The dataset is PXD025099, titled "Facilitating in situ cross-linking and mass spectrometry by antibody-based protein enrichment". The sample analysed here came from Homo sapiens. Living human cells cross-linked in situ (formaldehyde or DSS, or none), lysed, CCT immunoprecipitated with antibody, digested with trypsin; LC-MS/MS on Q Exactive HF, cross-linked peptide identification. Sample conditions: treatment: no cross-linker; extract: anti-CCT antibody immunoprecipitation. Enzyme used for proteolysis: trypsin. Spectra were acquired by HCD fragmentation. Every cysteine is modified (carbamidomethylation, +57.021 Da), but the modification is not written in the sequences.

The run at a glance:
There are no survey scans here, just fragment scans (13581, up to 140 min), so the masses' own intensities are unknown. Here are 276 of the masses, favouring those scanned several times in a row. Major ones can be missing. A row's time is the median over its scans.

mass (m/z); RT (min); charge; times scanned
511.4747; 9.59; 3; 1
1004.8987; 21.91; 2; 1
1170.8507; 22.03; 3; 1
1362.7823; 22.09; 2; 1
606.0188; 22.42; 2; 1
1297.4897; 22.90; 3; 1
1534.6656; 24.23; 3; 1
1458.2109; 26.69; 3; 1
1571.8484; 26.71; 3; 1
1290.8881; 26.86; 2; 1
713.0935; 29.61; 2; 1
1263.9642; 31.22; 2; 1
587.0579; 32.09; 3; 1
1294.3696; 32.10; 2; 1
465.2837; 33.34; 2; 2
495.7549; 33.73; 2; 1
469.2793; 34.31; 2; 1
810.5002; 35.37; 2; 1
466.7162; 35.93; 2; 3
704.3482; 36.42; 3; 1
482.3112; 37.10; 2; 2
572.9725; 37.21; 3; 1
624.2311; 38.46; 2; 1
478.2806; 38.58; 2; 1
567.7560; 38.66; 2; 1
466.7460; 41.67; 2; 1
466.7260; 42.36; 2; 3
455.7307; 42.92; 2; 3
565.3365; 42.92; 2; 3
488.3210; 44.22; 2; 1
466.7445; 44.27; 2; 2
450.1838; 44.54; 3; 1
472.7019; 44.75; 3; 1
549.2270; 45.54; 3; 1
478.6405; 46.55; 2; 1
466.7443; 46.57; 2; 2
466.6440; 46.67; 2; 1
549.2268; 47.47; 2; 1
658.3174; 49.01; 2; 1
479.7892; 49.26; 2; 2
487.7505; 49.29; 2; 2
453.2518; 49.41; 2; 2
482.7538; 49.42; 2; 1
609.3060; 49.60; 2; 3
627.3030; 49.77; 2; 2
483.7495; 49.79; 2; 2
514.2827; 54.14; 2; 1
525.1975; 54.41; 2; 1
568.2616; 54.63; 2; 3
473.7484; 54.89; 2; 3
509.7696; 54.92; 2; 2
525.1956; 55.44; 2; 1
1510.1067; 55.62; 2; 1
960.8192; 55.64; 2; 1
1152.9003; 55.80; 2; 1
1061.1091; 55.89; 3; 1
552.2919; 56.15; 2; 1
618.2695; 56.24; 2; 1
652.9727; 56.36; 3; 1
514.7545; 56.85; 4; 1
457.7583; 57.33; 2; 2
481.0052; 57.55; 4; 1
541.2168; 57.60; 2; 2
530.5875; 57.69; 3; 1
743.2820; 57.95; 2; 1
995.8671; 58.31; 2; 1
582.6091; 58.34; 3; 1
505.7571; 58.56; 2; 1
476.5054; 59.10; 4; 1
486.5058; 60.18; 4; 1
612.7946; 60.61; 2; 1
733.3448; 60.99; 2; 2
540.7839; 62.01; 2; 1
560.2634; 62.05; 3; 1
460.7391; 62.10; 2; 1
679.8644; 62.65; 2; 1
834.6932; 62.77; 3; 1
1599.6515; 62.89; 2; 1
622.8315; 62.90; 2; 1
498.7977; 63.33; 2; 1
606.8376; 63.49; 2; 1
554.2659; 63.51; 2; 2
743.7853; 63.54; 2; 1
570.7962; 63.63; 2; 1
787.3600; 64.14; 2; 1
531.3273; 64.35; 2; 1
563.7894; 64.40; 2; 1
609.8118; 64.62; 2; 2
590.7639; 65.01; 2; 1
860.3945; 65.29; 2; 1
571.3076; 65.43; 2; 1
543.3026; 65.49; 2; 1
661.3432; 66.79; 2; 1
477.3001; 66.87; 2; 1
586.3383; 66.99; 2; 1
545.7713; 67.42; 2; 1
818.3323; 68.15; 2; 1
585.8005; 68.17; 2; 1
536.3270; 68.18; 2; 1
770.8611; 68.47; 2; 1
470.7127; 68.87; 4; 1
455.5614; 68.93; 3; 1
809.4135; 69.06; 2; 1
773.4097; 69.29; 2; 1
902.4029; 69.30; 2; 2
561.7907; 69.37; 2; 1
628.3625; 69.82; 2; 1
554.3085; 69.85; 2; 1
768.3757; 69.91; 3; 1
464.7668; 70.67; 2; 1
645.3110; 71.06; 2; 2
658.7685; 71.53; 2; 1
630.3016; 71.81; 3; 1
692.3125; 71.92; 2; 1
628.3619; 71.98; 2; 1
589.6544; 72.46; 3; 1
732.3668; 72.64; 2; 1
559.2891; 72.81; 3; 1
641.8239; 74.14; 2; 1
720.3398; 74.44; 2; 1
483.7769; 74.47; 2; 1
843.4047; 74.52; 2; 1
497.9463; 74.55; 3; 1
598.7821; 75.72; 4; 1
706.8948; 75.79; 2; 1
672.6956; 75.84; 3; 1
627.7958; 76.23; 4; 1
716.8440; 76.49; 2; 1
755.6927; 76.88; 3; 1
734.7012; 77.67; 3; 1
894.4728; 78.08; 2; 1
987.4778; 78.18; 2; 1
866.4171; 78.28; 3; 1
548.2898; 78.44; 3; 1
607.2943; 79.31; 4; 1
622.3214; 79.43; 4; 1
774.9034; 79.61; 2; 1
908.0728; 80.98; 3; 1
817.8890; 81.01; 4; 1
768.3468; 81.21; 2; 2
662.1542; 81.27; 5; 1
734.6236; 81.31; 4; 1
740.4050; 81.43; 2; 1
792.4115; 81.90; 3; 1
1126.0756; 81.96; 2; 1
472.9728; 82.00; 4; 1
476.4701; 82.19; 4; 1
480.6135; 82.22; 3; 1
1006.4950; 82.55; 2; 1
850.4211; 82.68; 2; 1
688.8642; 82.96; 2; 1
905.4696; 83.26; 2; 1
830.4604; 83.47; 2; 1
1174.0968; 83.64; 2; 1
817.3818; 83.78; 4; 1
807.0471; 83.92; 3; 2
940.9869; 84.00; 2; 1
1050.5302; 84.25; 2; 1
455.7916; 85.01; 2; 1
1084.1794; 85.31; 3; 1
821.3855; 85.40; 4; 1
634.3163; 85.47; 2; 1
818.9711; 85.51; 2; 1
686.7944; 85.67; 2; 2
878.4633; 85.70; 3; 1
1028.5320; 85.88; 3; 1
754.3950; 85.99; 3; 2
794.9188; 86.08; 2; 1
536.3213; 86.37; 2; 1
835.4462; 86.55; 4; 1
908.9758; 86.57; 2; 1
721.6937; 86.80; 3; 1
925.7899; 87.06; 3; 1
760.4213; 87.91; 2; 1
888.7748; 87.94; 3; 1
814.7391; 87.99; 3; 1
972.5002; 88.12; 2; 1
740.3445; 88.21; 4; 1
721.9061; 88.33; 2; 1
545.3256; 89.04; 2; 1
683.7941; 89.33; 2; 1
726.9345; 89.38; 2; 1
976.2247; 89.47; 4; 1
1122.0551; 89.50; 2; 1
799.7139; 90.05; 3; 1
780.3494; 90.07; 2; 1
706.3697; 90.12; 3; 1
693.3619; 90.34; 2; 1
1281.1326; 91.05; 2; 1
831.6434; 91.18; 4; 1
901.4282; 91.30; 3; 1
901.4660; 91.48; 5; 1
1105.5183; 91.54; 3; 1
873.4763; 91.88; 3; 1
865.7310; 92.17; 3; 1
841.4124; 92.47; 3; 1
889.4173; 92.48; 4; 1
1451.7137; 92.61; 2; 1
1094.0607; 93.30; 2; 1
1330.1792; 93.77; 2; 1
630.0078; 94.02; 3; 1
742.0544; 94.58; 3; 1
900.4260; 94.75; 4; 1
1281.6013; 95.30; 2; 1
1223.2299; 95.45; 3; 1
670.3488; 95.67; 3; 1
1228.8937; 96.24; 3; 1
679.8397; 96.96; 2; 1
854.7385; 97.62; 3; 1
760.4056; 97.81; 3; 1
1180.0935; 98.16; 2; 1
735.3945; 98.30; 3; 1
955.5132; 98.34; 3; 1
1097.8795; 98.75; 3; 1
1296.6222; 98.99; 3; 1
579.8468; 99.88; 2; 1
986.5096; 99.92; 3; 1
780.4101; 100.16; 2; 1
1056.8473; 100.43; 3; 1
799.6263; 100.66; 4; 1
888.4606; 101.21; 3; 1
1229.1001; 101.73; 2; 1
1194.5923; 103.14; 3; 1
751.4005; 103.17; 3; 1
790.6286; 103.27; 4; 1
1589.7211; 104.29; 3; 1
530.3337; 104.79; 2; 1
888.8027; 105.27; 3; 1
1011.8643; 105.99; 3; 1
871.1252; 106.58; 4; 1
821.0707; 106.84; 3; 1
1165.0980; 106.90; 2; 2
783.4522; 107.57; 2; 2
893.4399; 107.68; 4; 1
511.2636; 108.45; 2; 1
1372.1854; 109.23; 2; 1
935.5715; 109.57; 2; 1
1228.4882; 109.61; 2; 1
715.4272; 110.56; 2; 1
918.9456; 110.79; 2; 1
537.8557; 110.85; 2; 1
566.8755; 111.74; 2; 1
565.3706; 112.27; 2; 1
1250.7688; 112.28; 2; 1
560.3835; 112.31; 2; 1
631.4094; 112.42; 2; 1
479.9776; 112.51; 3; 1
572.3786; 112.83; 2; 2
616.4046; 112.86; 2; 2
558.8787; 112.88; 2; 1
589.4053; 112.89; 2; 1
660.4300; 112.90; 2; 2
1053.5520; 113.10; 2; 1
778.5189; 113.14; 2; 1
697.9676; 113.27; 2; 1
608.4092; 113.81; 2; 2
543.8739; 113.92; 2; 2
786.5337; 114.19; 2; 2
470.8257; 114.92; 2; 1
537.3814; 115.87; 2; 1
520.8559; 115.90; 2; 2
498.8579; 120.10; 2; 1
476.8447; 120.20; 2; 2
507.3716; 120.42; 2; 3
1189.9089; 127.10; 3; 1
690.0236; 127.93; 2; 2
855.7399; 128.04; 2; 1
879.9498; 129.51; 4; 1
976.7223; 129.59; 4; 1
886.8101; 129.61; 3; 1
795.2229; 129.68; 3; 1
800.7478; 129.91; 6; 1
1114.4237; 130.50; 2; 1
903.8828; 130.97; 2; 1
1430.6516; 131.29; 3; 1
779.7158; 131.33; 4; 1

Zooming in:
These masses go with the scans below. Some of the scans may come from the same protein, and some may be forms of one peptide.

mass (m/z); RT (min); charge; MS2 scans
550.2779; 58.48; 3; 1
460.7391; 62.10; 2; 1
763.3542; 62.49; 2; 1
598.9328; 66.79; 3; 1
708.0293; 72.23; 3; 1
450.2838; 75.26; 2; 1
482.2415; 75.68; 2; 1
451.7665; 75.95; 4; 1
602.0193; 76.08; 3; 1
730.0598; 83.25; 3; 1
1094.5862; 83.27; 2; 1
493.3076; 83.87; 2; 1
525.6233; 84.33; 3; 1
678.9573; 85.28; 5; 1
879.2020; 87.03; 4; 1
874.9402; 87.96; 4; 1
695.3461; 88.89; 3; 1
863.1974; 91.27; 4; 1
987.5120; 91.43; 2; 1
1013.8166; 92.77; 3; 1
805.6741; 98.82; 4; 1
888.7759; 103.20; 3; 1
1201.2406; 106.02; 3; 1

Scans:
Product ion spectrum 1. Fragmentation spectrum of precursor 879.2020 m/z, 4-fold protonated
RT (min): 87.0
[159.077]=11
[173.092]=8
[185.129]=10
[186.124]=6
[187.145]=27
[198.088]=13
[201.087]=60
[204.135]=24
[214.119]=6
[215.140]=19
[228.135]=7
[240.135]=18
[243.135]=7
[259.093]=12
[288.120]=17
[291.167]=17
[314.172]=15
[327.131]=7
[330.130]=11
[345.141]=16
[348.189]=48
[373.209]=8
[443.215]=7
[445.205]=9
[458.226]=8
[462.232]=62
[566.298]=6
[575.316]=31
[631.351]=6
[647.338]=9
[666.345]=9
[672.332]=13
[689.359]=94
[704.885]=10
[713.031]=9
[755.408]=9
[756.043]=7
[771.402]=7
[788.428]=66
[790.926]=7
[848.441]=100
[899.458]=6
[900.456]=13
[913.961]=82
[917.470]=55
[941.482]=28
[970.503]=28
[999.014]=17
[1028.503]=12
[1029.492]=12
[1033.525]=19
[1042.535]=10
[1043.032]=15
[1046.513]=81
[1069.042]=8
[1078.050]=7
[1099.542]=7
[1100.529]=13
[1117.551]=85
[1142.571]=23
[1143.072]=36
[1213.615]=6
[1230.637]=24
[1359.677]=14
Sequence: TIGTKPVAHIDQFTADMLGSAELAEEVNLNGSGK
Estimated confidence: 0.99
Could also be: none
Matched peaks: GT internal = 159.08, TA internal = 173.09, LA internal = 185.13, y2-H2O = 186.12, a2 = 187.15, AE internal = 201.09, y2 = 204.14, VN internal = 214.12, b2 = 215.14, NL internal = 228.14, EL internal = 243.14, EE internal = 259.09, TAD internal = 288.12, y3 = 291.17, AEL internal = 314.17, AEE internal = 330.13, GSAE internal = 345.14, y4 = 348.19, b4 = 373.21, ELAE internal = 443.22, y5-NH3 = 445.21, y5 = 462.23, y6 = 575.32, b12²⁺ = 631.35, b18³⁺ = 647.34, b19³⁺ = 666.35, y7-NH3 = 672.33, y7 = 689.36, b13²⁺ = 704.89, b14²⁺ = 755.41, y8-NH3 = 771.40, y8 = 788.43, b15²⁺ = 790.93, b16²⁺ = 848.44, y9-H2O = 899.46, b17²⁺ = 913.96, y9 = 917.47, b18²⁺ = 970.50, b19²⁺ = 999.01, y10-H2O = 1028.50, y10-NH3 = 1029.49, b20-H2O²⁺ = 1033.53, b20²⁺ = 1042.54, b20²⁺ isotope = 1043.03, y10 = 1046.51, b21-H2O²⁺ = 1069.04, b21²⁺ = 1078.05, y11-H2O = 1099.54, y11 = 1117.55, b22²⁺ = 1142.57, b22²⁺ isotope = 1143.07, y12-NH3 = 1213.62, y12 = 1230.64, y13 = 1359.68

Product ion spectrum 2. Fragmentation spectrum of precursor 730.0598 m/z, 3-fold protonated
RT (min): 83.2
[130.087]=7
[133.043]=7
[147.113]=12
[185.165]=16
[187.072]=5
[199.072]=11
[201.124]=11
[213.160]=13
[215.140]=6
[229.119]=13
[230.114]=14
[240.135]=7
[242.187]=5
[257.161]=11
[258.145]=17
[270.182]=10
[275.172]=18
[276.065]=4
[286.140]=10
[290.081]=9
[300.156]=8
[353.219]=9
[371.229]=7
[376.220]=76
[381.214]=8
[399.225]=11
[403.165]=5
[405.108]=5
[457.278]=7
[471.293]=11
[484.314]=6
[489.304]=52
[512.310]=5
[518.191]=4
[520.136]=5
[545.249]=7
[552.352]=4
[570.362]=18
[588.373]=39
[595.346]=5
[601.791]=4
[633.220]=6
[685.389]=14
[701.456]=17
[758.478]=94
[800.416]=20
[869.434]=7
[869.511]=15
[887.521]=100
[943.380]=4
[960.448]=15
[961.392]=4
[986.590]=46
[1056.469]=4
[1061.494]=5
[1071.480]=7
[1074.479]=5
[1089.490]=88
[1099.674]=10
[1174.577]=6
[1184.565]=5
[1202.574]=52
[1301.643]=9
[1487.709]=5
Sequence: KLGGTIDDCELVEGLVLTQK
Estimated confidence: 0.99
Could also be: none
Matched peaks: y1-NH3 = 130.09, C(cam) immonium = 133.04, y1 = 147.11, LV-CO internal = 185.17, EG internal = 187.07, ID-CO internal = 201.12, LV internal = 213.16, TI internal = 215.14, ID internal = 229.12, TQ internal = 230.11, b2 = 242.19, y2-H2O = 257.16, y2-NH3 = 258.15, GLV internal = 270.18, y2 = 275.17, DC internal = 276.07, VEG internal = 286.14, CE internal = 290.08, EGL internal = 300.16, y7-NH3²⁺ = 371.23, y3 = 376.22, LVEG internal = 399.23, CEL internal = 403.17, DCE internal = 405.11, b5 = 457.28, y4-H2O = 471.29, y4 = 489.30, DCEL internal = 518.19, DDCE internal = 520.14, b10²⁺ = 545.25, b6-H2O = 552.35, b6 = 570.36, y5 = 588.37, b11²⁺ = 601.79, b7 = 685.39, y6 = 701.46, y7 = 758.48, b8 = 800.42, y8-H2O = 869.51, y8 = 887.52, b9 = 960.45, y9 = 986.59, a10 = 1061.49, b10-H2O = 1071.48, b10 = 1089.49, y10 = 1099.67, a11 = 1174.58, b11-H2O = 1184.57, b11 = 1202.57, b12 = 1301.64, b14 = 1487.71

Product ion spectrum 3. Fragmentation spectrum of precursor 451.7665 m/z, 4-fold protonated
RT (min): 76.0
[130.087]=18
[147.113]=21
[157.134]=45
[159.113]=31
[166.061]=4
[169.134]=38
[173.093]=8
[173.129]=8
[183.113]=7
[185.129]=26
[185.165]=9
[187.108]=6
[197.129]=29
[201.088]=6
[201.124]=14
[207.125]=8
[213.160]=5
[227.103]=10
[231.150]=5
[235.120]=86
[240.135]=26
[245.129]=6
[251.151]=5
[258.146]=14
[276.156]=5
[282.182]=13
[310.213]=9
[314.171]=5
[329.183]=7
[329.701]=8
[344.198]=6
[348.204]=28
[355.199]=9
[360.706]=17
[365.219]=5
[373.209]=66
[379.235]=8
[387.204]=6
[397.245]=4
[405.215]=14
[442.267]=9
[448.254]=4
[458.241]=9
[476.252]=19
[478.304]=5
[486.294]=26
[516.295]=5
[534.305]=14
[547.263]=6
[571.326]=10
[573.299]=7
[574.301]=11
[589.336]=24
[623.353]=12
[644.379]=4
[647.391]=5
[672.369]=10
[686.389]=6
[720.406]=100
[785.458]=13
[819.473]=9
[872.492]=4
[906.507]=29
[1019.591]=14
Sequence: LAEKFPVISVPHLPEK
Estimated confidence: 0.99
Could also be: none
Matched peaks: y1-NH3 = 130.09, y1 = 147.11, a2 = 157.13, PV-CO internal = 169.13, AE-CO internal = 173.09, IS-CO internal = 173.13, IS-H2O internal = 183.11, b2 = 185.13, VI-CO internal = 185.17, y3²⁺ = 187.11, PV internal = 197.13, AE internal = 201.09, IS internal = 201.12, PH-CO internal = 207.13, VI internal = 213.16, PE internal = 227.10, PH internal = 235.12, FP internal = 245.13, HL internal = 251.15, y2-H2O = 258.15, y2 = 276.16, PVI internal = 310.21, b3 = 314.17, AEK internal = 329.18, FPV internal = 344.20, PHL internal = 348.20, y3-H2O = 355.20, y6²⁺ = 360.71, y3 = 373.21, EKF-H2O internal = 387.20, PVIS internal = 397.25, EKF internal = 405.22, b4 = 442.27, AEKF internal = 476.25, y4 = 486.29, b5-H2O = 571.33, PHLPE internal = 574.30, b5 = 589.34, y5 = 623.35, b6 = 686.39, y6 = 720.41, b7 = 785.46, y7 = 819.47, y8 = 906.51, y9 = 1019.59

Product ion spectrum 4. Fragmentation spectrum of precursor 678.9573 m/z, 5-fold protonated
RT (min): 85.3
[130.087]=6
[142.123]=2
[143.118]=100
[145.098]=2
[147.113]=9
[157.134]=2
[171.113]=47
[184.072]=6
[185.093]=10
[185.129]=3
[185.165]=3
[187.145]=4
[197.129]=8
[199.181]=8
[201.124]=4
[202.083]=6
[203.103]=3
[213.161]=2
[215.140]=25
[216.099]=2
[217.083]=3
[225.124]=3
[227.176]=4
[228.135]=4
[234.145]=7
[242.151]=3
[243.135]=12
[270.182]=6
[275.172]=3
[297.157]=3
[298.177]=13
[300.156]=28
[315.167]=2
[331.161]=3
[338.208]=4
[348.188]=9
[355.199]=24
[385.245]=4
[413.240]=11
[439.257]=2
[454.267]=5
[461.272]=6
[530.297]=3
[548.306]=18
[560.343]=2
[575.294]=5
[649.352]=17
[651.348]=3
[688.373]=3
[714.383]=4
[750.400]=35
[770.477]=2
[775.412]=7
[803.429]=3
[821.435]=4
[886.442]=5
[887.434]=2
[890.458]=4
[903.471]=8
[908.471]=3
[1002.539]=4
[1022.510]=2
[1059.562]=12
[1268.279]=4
Sequence: GIEILTDMSRPVELSDRETLLNSATTSLNSK
Estimated confidence: 0.90
Could also be: none
Matched peaks: y1-NH3 = 130.09, a2 = 143.12, y1 = 147.11, b2 = 171.11, NS-H2O internal = 184.07, TT-H2O internal = 185.09, LT-CO internal = 187.15, PV internal = 197.13, IL-CO internal = 199.18, LS internal = 201.12, NS internal = 202.08, TT internal = 203.10, LT internal = 215.14, TD internal = 217.08, IE-H2O internal = 225.12, IL internal = 227.18, LN internal = 228.14, y2 = 234.15, IE internal = 243.14, LNS-H2O internal = 297.16, b3 = 300.16, LNS internal = 315.17, y3-NH3 = 331.16, y3 = 348.19, a4 = 385.25, b4 = 413.24, PVEL internal = 439.26, y4 = 461.27, y5-H2O = 530.30, y5 = 548.31, y6 = 649.35, y7 = 750.40, y8-H2O = 803.43, y8 = 821.44, y9-H2O = 890.46, y9 = 908.47, y10 = 1022.51

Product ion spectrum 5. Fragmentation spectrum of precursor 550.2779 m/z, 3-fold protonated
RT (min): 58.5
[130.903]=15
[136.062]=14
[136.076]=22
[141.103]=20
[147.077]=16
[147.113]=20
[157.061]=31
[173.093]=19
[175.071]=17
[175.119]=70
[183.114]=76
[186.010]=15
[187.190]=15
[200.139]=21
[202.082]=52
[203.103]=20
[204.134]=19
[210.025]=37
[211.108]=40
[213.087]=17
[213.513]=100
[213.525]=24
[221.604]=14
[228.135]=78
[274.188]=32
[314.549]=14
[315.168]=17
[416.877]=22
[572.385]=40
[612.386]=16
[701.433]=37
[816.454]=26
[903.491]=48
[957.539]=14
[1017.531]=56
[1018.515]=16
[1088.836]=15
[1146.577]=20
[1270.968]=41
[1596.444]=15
Sequence: INSSTENSDEGLKVR
Estimated confidence: 0.99
Could also be: none
Matched peaks: SS-CO internal = 147.08, SS-H2O internal = 157.06, SS internal = 175.07, y1 = 175.12, a2 = 200.14, NS internal = 202.08, b2-NH3 = 211.11, b2 = 228.14, y2 = 274.19, b3 = 315.17, y5 = 572.39, y6 = 701.43, y7 = 816.45, y8 = 903.49, y9 = 1017.53, y10 = 1146.58

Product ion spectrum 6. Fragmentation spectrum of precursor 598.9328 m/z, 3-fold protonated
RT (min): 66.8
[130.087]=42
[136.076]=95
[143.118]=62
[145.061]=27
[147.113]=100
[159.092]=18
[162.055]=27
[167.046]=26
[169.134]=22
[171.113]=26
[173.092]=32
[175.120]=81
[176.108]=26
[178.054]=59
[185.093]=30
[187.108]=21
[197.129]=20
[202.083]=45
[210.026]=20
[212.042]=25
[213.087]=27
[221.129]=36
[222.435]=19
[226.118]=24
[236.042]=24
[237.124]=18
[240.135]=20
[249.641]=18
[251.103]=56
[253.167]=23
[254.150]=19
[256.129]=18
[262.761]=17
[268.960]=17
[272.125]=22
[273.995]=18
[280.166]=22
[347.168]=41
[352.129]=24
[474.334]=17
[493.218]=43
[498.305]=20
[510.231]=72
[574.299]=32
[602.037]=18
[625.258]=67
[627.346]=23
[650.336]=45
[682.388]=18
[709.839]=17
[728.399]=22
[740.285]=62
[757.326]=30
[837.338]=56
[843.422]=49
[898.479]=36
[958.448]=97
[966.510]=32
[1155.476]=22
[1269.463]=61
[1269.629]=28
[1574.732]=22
Sequence: IRLDETDDPDDYGDR
Estimated confidence: 0.99
Could also be: none
Matched peaks: Y immonium = 136.08, y1 = 175.12, b2-NH3 = 253.17, y3 = 347.17, b4 = 498.31, y4 = 510.23, y5 = 625.26, b5 = 627.35, b6 = 728.40, y6 = 740.29, y7 = 837.34, b7 = 843.42, b8 = 958.45

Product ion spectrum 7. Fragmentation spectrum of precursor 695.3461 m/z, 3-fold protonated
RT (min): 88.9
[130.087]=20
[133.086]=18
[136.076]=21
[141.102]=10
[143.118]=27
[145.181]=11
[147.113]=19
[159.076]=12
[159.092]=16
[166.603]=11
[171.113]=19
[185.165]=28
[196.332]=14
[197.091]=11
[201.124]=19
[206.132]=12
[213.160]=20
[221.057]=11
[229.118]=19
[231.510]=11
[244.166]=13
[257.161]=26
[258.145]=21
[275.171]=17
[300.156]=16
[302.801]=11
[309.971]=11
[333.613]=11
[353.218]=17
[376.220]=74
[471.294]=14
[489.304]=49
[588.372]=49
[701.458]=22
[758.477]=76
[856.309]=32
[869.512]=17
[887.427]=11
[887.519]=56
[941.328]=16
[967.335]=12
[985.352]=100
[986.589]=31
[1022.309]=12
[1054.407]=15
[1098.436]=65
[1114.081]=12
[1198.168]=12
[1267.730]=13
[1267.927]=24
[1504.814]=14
Against scan 2, this peptide measures about 104.14 Da lighter. The peaks in common include that scan's y2, y3, y4, y5, y6, y7, y8 and y9. Shifted by that mass: scan 2's b9 to 856.31 (b8 here), b10 to 985.35 (b9 here), b11 to 1098.44 (b10 here).
Sequence: LGGTIDDCELVEGLVLTQK with an aluminium ion in place of three protons (+23.958 Da) (unlocalised)
Estimated confidence: 0.90
Could also be: none
Matched peaks: y1-NH3 = 130.09, a2 = 143.12, y1 = 147.11, GT internal = 159.08, b2 = 171.11, LV-CO internal = 185.17, VE-CO internal = 201.12, LV internal = 213.16, VE internal = 229.12, y2-H2O = 257.16, y2-NH3 = 258.15, y2 = 275.17, EGL internal = 300.16, y3 = 376.22, y4-H2O = 471.29, y4 = 489.30, y5 = 588.37, y6 = 701.46, y7 = 758.48, b8 = 856.31, y8-H2O = 869.51, y8 = 887.52, b9-H2O = 967.34, b9 = 985.35, y9 = 986.59, b10 = 1098.44

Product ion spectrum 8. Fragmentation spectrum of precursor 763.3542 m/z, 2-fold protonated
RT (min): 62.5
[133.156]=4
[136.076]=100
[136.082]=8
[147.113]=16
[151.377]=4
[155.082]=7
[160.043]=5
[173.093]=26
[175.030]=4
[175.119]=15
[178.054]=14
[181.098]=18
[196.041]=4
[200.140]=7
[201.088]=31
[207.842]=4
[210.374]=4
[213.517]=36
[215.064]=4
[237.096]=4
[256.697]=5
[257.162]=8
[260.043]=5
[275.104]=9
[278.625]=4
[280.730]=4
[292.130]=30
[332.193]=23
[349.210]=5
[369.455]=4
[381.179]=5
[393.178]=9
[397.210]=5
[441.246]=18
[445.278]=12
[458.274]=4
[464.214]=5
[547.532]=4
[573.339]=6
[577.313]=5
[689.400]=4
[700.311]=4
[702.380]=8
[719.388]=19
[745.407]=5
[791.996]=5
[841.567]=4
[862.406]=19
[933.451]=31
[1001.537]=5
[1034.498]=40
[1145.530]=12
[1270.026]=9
Sequence: AEYQTACEQLGQK
Estimated confidence: 0.99
Could also be: none
Matched peaks: Y immonium = 136.08, y1 = 147.11, a2 = 173.09, b2 = 201.09, y2-H2O = 257.16, YQ internal = 292.13, y3 = 332.19, YQT internal = 393.18, y4 = 445.28, YQTA internal = 464.21, y5 = 573.34, y6 = 702.38, y7 = 862.41, y8 = 933.45, y9 = 1034.50, y10-NH3 = 1145.53

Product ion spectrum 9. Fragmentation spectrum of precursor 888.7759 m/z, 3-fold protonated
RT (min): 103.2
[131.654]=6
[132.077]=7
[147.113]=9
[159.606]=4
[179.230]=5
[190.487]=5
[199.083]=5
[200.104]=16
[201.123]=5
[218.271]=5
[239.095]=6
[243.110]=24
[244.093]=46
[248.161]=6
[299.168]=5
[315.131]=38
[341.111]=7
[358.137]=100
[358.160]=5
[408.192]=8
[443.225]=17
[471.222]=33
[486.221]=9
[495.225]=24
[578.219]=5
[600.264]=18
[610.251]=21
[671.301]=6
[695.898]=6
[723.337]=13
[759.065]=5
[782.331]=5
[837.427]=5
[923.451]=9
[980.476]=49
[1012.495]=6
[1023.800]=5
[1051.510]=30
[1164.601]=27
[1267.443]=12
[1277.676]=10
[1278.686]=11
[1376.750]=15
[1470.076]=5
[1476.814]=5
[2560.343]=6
Sequence: [Carbamyl]-AQDIEAGDGTTSVVIIAGSLLDSCTK
Estimated confidence: 0.90
Could also be: none
Matched peaks: y1 = 147.11, SL internal = 201.12, b2 = 243.11, QD internal = 244.09, y2 = 248.16, b3-NH3 = 341.11, b3 = 358.14, DIE internal = 358.16, y3 = 408.19, a4 = 443.23, b4 = 471.22, QDIE internal = 486.22, y4 = 495.23, b5 = 600.26, y5 = 610.25, b6 = 671.30, y6 = 723.34, y8 = 923.45, y9 = 980.48, y10 = 1051.51, y11 = 1164.60, y12 = 1277.68, y12 isotope = 1278.69, y13 = 1376.75

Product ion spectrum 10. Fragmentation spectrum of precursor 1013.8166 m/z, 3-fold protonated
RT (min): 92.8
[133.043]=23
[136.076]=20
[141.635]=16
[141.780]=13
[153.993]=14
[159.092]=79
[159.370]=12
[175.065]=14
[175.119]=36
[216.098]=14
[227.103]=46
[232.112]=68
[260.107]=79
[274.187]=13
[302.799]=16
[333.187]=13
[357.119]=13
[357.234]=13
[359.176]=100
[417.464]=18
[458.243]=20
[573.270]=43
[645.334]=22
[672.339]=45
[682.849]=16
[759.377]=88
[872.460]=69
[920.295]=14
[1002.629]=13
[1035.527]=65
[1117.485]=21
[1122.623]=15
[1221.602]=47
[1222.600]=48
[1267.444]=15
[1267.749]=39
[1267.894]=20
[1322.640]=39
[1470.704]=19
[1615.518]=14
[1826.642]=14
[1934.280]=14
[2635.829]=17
Sequence: CVVVDVSQDDPEVQFTWYINNEQVR
Estimated confidence: 0.99
Could also be: none
Matched peaks: a1 = 133.04, Y immonium = 136.08, W immonium = 159.09, y1 = 175.12, SQ internal = 216.10, PE internal = 227.10, a2 = 232.11, b2 = 260.11, y2 = 274.19, b3 = 359.18, b4 = 458.24, b5 = 573.27, y5 = 645.33, b6 = 672.34, b7 = 759.38, y7 = 872.46, y8 = 1035.53, b10 = 1117.49, y9 = 1221.60, y9 isotope = 1222.60, y10 = 1322.64

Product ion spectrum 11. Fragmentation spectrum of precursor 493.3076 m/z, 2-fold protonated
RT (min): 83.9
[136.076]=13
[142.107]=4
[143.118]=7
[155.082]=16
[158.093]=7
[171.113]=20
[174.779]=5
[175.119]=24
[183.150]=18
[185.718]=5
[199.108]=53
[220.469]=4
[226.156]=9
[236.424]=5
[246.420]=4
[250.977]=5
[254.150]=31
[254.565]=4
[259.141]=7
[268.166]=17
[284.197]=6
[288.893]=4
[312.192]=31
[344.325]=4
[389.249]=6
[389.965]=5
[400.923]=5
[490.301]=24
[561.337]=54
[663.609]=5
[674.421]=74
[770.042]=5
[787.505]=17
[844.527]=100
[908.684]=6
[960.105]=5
Sequence: TPLLSGKAAK
Estimated confidence: 0.90
Could also be: none
Matched peaks: a2 = 171.11, b2 = 199.11, a3 = 284.20, b3 = 312.19, y6 = 561.34, y7 = 674.42, y8 = 787.51

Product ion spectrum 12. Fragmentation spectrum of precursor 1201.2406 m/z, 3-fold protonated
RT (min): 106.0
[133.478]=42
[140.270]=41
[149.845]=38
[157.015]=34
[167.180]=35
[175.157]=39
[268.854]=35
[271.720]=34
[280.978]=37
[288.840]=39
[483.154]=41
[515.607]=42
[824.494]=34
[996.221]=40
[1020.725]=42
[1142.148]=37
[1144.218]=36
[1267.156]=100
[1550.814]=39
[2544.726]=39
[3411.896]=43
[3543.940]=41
Sequence: no peptide assigned

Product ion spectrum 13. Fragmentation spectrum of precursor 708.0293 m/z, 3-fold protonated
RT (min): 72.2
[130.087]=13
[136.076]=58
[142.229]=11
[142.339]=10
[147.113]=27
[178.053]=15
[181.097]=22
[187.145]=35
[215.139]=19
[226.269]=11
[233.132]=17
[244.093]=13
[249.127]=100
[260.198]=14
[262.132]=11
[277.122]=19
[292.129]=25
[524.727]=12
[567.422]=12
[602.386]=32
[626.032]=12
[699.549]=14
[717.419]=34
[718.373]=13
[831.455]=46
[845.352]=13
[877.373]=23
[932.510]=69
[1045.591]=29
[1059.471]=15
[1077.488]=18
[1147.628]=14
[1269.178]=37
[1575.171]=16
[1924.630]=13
Sequence: M[Dioxidation]IQDGKGDVTITNDGATILK
Estimated confidence: 0.85
Could also be: none
Matched peaks: y1-NH3 = 130.09, y1 = 147.11, y3²⁺ = 187.15, TI internal = 215.14, QD internal = 244.09, a2 = 249.13, y2 = 260.20, b2 = 277.12, y6 = 602.39, y7 = 717.42, y8 = 831.46, b8 = 877.37, y9 = 932.51, y10 = 1045.59, b10-H2O = 1059.47, b10 = 1077.49

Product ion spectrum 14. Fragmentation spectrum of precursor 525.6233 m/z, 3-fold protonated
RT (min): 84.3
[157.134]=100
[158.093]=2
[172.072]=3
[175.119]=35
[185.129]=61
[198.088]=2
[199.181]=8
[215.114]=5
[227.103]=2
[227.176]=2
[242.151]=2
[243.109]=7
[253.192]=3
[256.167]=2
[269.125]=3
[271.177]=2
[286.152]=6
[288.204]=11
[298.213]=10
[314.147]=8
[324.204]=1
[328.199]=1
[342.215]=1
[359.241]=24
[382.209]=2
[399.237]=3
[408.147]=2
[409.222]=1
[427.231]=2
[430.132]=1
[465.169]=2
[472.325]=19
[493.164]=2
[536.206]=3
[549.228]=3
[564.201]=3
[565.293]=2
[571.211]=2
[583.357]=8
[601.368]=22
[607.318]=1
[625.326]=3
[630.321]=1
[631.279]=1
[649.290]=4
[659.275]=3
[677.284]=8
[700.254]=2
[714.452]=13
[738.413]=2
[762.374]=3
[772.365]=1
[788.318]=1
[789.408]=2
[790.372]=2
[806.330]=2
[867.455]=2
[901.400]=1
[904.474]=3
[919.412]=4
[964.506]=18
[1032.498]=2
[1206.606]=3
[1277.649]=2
Sequence: ALIAGGGAPEIELALR plus an aluminium ion in place of three protons (+23.958 Da), site not determined
Estimated confidence: 0.90
Could also be: none
Matched peaks: a2 = 157.13, y1-NH3 = 158.09, GGG internal = 172.07, y1 = 175.12, b2 = 185.13, LI-CO internal = 199.18, LI internal = 227.18, IAG internal = 242.15, AGGG internal = 243.11, y2-NH3 = 271.18, y2 = 288.20, b3 = 298.21, y3-NH3 = 342.22, y3 = 359.24, y4 = 472.33, y5-H2O = 583.36, y5 = 601.37, y13-H2O²⁺ = 630.32, y6 = 714.45, y7 = 867.46, y8 = 964.51, y12 = 1206.61, y13 = 1277.65

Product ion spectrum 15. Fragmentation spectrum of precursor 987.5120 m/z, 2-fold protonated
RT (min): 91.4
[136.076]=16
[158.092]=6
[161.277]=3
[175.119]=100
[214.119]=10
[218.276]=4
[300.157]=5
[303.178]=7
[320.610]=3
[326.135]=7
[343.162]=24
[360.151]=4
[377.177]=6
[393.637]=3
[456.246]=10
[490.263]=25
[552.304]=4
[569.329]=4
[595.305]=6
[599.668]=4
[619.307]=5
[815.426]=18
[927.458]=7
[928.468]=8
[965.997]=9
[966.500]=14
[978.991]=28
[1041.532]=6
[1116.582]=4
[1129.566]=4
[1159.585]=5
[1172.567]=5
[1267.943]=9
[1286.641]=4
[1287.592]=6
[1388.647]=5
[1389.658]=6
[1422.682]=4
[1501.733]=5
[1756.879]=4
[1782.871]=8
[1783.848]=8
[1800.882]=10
Sequence: [Carbamyl]-GIEILTDMSRPVELSDR
Estimated confidence: 0.90
Could also be: none
Matched peaks: y1-NH3 = 158.09, y1 = 175.12, b2 = 214.12, b3 = 343.16, y3-NH3 = 360.15, y3 = 377.18, b4 = 456.25, y4 = 490.26, b5 = 569.33, y10²⁺ = 595.31, y5 = 619.31, y7 = 815.43, precursor-NH3²⁺ = 978.99, y9-NH3 = 1041.53, b10 = 1159.59, y10-NH3 = 1172.57, y11-NH3 = 1287.59, y12-NH3 = 1388.65, y12-NH3 isotope = 1389.66, y13-NH3 = 1501.73, b16-NH3 = 1782.87

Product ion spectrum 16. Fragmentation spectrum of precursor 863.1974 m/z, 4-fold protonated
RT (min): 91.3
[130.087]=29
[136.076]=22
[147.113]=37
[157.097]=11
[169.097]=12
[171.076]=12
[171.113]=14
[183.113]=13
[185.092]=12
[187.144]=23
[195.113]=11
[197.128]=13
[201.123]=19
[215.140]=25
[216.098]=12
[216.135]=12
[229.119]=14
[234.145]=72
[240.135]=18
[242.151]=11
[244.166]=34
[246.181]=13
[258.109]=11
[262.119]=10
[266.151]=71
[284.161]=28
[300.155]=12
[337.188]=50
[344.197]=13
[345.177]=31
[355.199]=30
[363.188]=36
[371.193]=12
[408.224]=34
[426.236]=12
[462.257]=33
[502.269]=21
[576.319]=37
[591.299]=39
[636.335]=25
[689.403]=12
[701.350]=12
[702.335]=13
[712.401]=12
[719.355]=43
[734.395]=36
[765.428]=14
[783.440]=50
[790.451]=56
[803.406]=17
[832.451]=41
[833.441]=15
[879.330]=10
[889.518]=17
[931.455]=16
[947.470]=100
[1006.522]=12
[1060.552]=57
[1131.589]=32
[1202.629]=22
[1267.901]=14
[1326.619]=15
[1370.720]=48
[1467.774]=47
Sequence: KAEKDEMVGANFFLTLSTPPAAALDLQEVESK
Estimated confidence: 0.90
Could also be: none
Matched peaks: y1-NH3 = 130.09, y1 = 147.11, VG internal = 157.10, PA internal = 169.10, b2-NH3 = 183.11, LT-CO internal = 187.14, PP internal = 195.11, LT-H2O internal = 197.13, LS internal = 201.12, LT internal = 215.14, y2-H2O = 216.14, LD internal = 229.12, y2 = 234.15, PAA internal = 240.14, LQ internal = 242.15, QE internal = 258.11, NF internal = 262.12, PPA internal = 266.15, ALD internal = 300.16, PPAA internal = 337.19, y3-H2O = 345.18, y3 = 363.19, LQE internal = 371.19, PPAAA internal = 408.22, y4 = 462.26, y5 = 591.30, b6 = 701.35, y6-NH3 = 702.34, y6 = 719.36, y14²⁺ = 734.40, y7 = 832.45, b8 = 931.46, y8 = 947.47, y9 = 1060.55, y10 = 1131.59, y11 = 1202.63, y13 = 1370.72, y14 = 1467.77

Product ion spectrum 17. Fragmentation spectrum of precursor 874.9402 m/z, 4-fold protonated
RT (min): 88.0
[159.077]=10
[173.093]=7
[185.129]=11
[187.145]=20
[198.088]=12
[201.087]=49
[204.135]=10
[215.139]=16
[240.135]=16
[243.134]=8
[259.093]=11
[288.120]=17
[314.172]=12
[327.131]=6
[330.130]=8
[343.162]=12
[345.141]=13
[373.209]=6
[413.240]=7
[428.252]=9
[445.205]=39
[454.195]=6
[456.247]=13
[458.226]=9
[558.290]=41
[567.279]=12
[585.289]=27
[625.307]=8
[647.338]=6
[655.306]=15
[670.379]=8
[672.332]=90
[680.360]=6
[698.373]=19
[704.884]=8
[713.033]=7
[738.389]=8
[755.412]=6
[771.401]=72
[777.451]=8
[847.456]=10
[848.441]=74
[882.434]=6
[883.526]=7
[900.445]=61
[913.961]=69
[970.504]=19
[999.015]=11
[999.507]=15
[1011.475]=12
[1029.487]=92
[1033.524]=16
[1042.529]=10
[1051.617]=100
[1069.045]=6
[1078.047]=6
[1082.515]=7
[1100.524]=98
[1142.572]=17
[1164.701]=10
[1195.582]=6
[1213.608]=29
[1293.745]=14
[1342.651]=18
Against scan 1, the neutral mass is about 17.05 Da lighter. The peaks in common include scan 1's b17²⁺, b18²⁺, b18³⁺, b19²⁺, b20²⁺, b21²⁺, b22²⁺ and y2. Shifted by that mass: that scan's y10 to 1029.49, y11 to 1100.52, y12 to 1213.61, y13 to 1342.65.
Sequence: TIGTKPVAHIDQFTADMLGSAELAEEVNLN[Ammonia-loss]GSGK
Estimated confidence: 0.70
Could also be: none
Matched peaks: GT internal = 159.08, TA internal = 173.09, LA internal = 185.13, a2 = 187.15, AE internal = 201.09, y2 = 204.14, b2 = 215.14, EL internal = 243.13, EE internal = 259.09, TAD internal = 288.12, AEL internal = 314.17, AEE internal = 330.13, EVN internal = 343.16, GSAE internal = 345.14, b4 = 373.21, y5 = 445.21, EVNL internal = 456.25, y6 = 558.29, b18³⁺ = 647.34, y7-NH3 = 655.31, y7 = 672.33, b13²⁺ = 704.88, b14²⁺ = 755.41, y8 = 771.40, b16²⁺ = 848.44, y9-H2O = 882.43, y9 = 900.45, b17²⁺ = 913.96, b18²⁺ = 970.50, b19²⁺ = 999.02, y10-H2O = 1011.48, y10 = 1029.49, b20-H2O²⁺ = 1033.52, b20²⁺ = 1042.53, b21-H2O²⁺ = 1069.05, b21²⁺ = 1078.05, y11-H2O = 1082.52, y11 = 1100.52, b22²⁺ = 1142.57, y12 = 1213.61, y13 = 1342.65

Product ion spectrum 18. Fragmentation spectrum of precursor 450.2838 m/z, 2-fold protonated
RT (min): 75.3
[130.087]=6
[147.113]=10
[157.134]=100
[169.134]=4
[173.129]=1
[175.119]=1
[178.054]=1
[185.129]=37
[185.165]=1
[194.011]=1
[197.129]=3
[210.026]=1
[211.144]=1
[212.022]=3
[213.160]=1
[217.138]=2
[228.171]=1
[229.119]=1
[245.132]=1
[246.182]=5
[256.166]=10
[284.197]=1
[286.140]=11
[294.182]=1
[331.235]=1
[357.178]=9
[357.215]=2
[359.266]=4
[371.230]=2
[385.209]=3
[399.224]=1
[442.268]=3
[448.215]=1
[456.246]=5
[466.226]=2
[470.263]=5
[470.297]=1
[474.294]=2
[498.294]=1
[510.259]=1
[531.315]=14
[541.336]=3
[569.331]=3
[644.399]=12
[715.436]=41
Sequence: LAALAEALK
Estimated confidence: 0.95
Could also be: none
Matched peaks: y1-NH3 = 130.09, y1 = 147.11, a2 = 157.13, b2 = 185.13, a3 = 228.17, b3 = 256.17, y3 = 331.24, ALAE internal = 385.21, y4-H2O = 442.27, y5 = 531.32, a6 = 541.34, b6 = 569.33, y6 = 644.40, y7 = 715.44

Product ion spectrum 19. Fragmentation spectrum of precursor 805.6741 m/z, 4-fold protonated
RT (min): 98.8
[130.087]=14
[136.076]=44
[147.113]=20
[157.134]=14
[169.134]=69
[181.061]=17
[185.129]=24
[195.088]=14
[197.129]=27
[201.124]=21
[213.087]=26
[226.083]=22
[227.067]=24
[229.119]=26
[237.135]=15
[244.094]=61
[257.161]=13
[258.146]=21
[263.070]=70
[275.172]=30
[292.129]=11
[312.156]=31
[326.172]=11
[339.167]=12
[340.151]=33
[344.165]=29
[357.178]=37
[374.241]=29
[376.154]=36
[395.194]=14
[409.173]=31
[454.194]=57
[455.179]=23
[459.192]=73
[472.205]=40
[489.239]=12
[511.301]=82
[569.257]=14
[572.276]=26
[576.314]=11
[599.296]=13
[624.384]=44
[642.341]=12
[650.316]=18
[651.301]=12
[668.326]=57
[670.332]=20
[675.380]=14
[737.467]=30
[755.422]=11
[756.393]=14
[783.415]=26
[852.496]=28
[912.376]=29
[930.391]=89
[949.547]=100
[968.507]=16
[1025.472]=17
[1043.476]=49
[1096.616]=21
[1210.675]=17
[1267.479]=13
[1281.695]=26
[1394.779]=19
Sequence: QDLDPVM[Oxidation]DLLALYQGHLANFPDIIHVQK
Estimated confidence: 0.99
Could also be: none
Matched peaks: y1-NH3 = 130.09, Y immonium = 136.08, y1 = 147.11, LA-CO internal = 157.13, PV-CO internal = 169.13, LA internal = 185.13, GH internal = 195.09, PV internal = 197.13, DL-CO internal = 201.12, DP internal = 213.09, b2-H2O = 226.08, b2-NH3 = 227.07, DL internal = 229.12, HV internal = 237.14, b2 = 244.09, y2-H2O = 257.16, y2-NH3 = 258.15, M[Oxidation]D internal = 263.07, y2 = 275.17, YQ internal = 292.13, DPV internal = 312.16, LDP internal = 326.17, b3-H2O = 339.17, b3-NH3 = 340.15, PVM[Oxidation] internal = 344.17, b3 = 357.18, y3 = 374.24, M[Oxidation]DL internal = 376.15, b4-H2O = 454.19, b4-NH3 = 455.18, DPVM[Oxidation] internal = 459.19, b4 = 472.21, M[Oxidation]DLL internal = 489.24, y4 = 511.30, b5 = 569.26, PVM[Oxidation]DL internal = 572.28, PDIIH internal = 576.31, y5 = 624.38, b6-H2O = 650.32, b6-NH3 = 651.30, b6 = 668.33, PDIIHV internal = 675.38, y6 = 737.47, y7 = 852.50, b8-H2O = 912.38, b8 = 930.39, y8 = 949.55, b9-H2O = 1025.47, b9 = 1043.48, y9 = 1096.62, y11 = 1281.70, y12 = 1394.78

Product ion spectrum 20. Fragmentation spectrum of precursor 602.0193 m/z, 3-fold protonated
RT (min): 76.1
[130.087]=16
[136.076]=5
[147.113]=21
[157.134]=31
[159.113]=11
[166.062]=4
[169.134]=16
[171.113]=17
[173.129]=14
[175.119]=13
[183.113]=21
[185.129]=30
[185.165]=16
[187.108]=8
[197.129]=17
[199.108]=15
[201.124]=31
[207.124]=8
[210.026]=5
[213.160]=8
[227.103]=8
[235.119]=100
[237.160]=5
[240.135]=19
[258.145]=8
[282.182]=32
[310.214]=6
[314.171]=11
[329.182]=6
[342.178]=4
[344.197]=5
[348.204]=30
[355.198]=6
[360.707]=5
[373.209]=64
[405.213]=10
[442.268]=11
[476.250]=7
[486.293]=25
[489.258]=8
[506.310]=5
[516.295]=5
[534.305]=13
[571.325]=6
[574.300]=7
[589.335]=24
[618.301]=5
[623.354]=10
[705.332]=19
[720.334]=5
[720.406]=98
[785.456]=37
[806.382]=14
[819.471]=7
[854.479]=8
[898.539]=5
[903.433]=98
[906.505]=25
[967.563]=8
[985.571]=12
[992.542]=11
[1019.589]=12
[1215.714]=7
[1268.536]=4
Same neutral mass as scan 3, at another charge and at about the same time. The peaks in common include scan 3's y3²⁺, y4, y5, y6, y6²⁺, y7, y8 and y9.
Sequence: LAEKFPVISVPHLPEK
Estimated confidence: 0.99
Could also be: none
Matched peaks: y1-NH3 = 130.09, y1 = 147.11, a2 = 157.13, PV-CO internal = 169.13, IS-CO internal = 173.13, IS-H2O internal = 183.11, b2 = 185.13, VI-CO internal = 185.17, y3²⁺ = 187.11, PV internal = 197.13, PE-CO internal = 199.11, IS internal = 201.12, PH-CO internal = 207.12, VI internal = 213.16, PE internal = 227.10, PH internal = 235.12, y2-H2O = 258.15, PVI internal = 310.21, b3 = 314.17, AEK internal = 329.18, FPV internal = 344.20, PHL internal = 348.20, y3-H2O = 355.20, y6²⁺ = 360.71, y3 = 373.21, EKF internal = 405.21, b4 = 442.27, AEKF internal = 476.25, y4 = 486.29, b5-H2O = 571.33, PHLPE internal = 574.30, b5 = 589.34, y5 = 623.35, y6 = 720.41, b7 = 785.46, y7 = 819.47, b8 = 898.54, y8 = 906.51, b9-H2O = 967.56, b9 = 985.57, y9 = 1019.59, y11 = 1215.71

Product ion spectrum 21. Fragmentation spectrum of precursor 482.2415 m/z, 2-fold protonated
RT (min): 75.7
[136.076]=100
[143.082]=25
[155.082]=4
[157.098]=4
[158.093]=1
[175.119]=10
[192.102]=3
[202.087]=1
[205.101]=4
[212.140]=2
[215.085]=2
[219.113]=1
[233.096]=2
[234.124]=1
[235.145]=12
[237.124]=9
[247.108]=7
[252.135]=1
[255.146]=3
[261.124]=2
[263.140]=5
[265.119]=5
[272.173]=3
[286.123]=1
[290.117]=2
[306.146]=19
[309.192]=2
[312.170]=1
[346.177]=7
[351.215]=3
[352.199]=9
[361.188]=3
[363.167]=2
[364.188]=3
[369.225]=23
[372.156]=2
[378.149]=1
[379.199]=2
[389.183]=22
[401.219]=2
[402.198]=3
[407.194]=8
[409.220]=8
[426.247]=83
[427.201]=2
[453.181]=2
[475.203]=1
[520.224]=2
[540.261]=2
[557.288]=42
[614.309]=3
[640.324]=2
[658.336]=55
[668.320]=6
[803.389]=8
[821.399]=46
Sequence: [Carbamyl]-VYTMGPPR
Estimated confidence: 0.90
Could also be: none
Matched peaks: Y immonium = 136.08, b1 = 143.08, GP internal = 155.08, y1-NH3 = 158.09, y1 = 175.12, TM-CO internal = 205.10, TM-H2O internal = 215.09, TM internal = 233.10, YT-CO internal = 237.12, YT-H2O internal = 247.11, GPP internal = 252.14, y2-NH3 = 255.15, YT internal = 265.12, y2 = 272.17, MGP internal = 286.12, TMG internal = 290.12, b2 = 306.15, y3-H2O = 351.22, y3-NH3 = 352.20, y3 = 369.23, a3 = 379.20, b3-H2O = 389.18, y7-H2O²⁺ = 402.20, b3 = 407.19, y4-NH3 = 409.22, y4 = 426.25, YTMG internal = 453.18, b4-H2O = 520.22, y5-NH3 = 540.26, y5 = 557.29, y6-H2O = 640.32, y6 = 658.34, y7-H2O = 803.39, y7 = 821.40

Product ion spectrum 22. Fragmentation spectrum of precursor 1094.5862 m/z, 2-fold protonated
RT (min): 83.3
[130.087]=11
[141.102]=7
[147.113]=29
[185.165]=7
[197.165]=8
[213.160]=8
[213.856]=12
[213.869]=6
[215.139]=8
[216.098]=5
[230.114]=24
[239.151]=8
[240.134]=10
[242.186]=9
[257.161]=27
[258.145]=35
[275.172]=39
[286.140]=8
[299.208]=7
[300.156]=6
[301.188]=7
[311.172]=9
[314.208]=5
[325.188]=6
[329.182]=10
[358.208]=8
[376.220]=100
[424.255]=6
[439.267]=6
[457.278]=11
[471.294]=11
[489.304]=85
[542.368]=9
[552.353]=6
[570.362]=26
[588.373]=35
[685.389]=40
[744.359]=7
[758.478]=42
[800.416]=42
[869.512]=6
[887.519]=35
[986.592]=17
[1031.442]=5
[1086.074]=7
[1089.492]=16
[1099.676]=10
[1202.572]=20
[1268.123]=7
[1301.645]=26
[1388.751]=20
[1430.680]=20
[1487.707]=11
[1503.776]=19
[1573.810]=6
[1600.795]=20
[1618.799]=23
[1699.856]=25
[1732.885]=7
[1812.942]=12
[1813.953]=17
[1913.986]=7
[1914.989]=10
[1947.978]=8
Same neutral mass as scan 2, in a different charge state and at about the same time. Shared peaks include that scan's y2, y3, y4, y5, y7, y8, y9 and y10.
Sequence: KLGGTIDDCELVEGLVLTQK
Estimated confidence: 0.99
Could also be: none
Matched peaks: y1-NH3 = 130.09, y1 = 147.11, LV-CO internal = 185.17, LV internal = 213.16, TI internal = 215.14, GGT internal = 216.10, TQ internal = 230.11, b2 = 242.19, y2-H2O = 257.16, y2-NH3 = 258.15, y2 = 275.17, VEG internal = 286.14, b3 = 299.21, EGL internal = 300.16, VLT internal = 314.21, LGGT internal = 329.18, y3-H2O = 358.21, y3 = 376.22, b5-H2O = 439.27, b5 = 457.28, y4-H2O = 471.29, y4 = 489.30, a6 = 542.37, b6-H2O = 552.35, b6 = 570.36, y5 = 588.37, b7 = 685.39, b14²⁺ = 744.36, y7 = 758.48, b8 = 800.42, y8-H2O = 869.51, y8 = 887.52, y9 = 986.59, precursor-NH3²⁺ = 1086.07, b10 = 1089.49, y10 = 1099.68, b11 = 1202.57, b12 = 1301.65, y12 = 1388.75, b13 = 1430.68, b14 = 1487.71, y13 = 1503.78, b15 = 1600.80, y14 = 1618.80, b16 = 1699.86, b17 = 1812.94, b17 isotope = 1813.95, b18 = 1913.99, b18 isotope = 1914.99

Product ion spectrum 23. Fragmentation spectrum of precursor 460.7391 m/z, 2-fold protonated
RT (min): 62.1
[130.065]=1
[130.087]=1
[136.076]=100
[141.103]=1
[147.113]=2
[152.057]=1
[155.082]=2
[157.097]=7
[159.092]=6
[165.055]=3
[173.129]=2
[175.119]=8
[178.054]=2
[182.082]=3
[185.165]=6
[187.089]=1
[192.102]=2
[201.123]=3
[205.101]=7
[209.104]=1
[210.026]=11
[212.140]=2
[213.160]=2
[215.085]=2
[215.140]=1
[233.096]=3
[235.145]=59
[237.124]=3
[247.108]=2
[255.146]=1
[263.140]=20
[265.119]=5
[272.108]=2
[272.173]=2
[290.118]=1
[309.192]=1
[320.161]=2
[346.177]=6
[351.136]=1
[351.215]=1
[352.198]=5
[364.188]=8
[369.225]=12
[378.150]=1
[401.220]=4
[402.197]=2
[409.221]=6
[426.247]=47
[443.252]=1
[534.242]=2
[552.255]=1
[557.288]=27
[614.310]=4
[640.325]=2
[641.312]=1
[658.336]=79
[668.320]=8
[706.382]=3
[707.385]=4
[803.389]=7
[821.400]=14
Compared with scan 21, this peptide measures about 43.00 Da lighter. Shared peaks include scan 21's y1, y2, y3, y4, y5, y6 and y7. Shifted by that mass: scan 21's b2 to 263.14, b3 to 364.19.
Sequence: VYTMGPPR
Estimated confidence: 0.99
Could also be: none
Matched peaks: Y immonium = 136.08, GP internal = 155.08, y1 = 175.12, TM-CO internal = 205.10, TM-H2O internal = 215.09, TM internal = 233.10, a2 = 235.15, YT-CO internal = 237.12, YT-H2O internal = 247.11, y2-NH3 = 255.15, b2 = 263.14, YT internal = 265.12, TMG-H2O internal = 272.11, y2 = 272.17, TMG internal = 290.12, b3-H2O = 346.18, y3-H2O = 351.22, y3-NH3 = 352.20, b3 = 364.19, y3 = 369.23, y7-H2O²⁺ = 402.20, y4-NH3 = 409.22, y4 = 426.25, b5-H2O = 534.24, b5 = 552.26, y5 = 557.29, y6-H2O = 640.33, y6-NH3 = 641.31, y6 = 658.34, y7-H2O = 803.39, y7 = 821.40

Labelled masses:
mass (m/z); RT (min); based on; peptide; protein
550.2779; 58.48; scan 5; INSSTENSDEGLKVR; ERCC5
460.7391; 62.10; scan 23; VYTMGPPR; -
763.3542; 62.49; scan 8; AEYQTACEQLGQK; SULF2
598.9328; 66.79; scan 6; IRLDETDDPDDYGDR; CAPN1
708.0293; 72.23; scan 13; M[Dioxidation]IQDGKGDVTITNDGATILK; CCT4
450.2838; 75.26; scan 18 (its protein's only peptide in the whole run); LAALAEALK; SHQ1 (rests on one peptide)
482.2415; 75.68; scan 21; [Carbamyl]-VYTMGPPR; -
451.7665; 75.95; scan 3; LAEKFPVISVPHLPEK; SNX18
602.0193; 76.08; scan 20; LAEKFPVISVPHLPEK; SNX18
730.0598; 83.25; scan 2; KLGGTIDDCELVEGLVLTQK; CCT4
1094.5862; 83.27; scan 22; KLGGTIDDCELVEGLVLTQK; CCT4
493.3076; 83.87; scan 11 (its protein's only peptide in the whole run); TPLLSGKAAK; DOT1L (rests on one peptide)
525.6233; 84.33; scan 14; ALIAGGGAPEIELALR and an aluminium ion in place of three protons (+23.958 Da), position not fixed by the fragments; CCT4
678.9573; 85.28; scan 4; GIEILTDMSRPVELSDRETLLNSATTSLNSK; CCT4
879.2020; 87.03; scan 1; TIGTKPVAHIDQFTADMLGSAELAEEVNLNGSGK; CCT4
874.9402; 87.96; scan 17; TIGTKPVAHIDQFTADMLGSAELAEEVNLN[Ammonia-loss]GSGK (uncertain); CCT4, if the peptide is right
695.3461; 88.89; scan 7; LGGTIDDCELVEGLVLTQK, carrying an aluminium ion in place of three protons (+23.958 Da) at an undetermined site; CCT4
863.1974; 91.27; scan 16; KAEKDEMVGANFFLTLSTPPAAALDLQEVESK; SNX18
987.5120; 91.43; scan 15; [Carbamyl]-GIEILTDMSRPVELSDR; CCT4
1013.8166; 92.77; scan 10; CVVVDVSQDDPEVQFTWYINNEQVR; -
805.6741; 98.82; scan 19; QDLDPVM[Oxidation]DLLALYQGHLANFPDIIHVQK; SNX18
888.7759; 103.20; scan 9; [Carbamyl]-AQDIEAGDGTTSVVIIAGSLLDSCTK; CCT4
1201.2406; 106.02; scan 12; unlabelled; -

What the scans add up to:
- Scans 1, 2, 4, 7, 9, 13, 14, 15 and 22: 8 peptides of T-complex protein 1 subunit delta (CCT4, P50991). These scans cover residues 60-79, 97-122, 144-174, 213-232, 339-372 and 420-435 of its 539 residues. Scan 17 may belong here too.
- Scans 3, 16, 19 and 20: 3 peptides of Sorting nexin-18 (SNX18, Q96RF0). These scans cover residues 323-338, 396-427 and 513-540 of its 628 residues.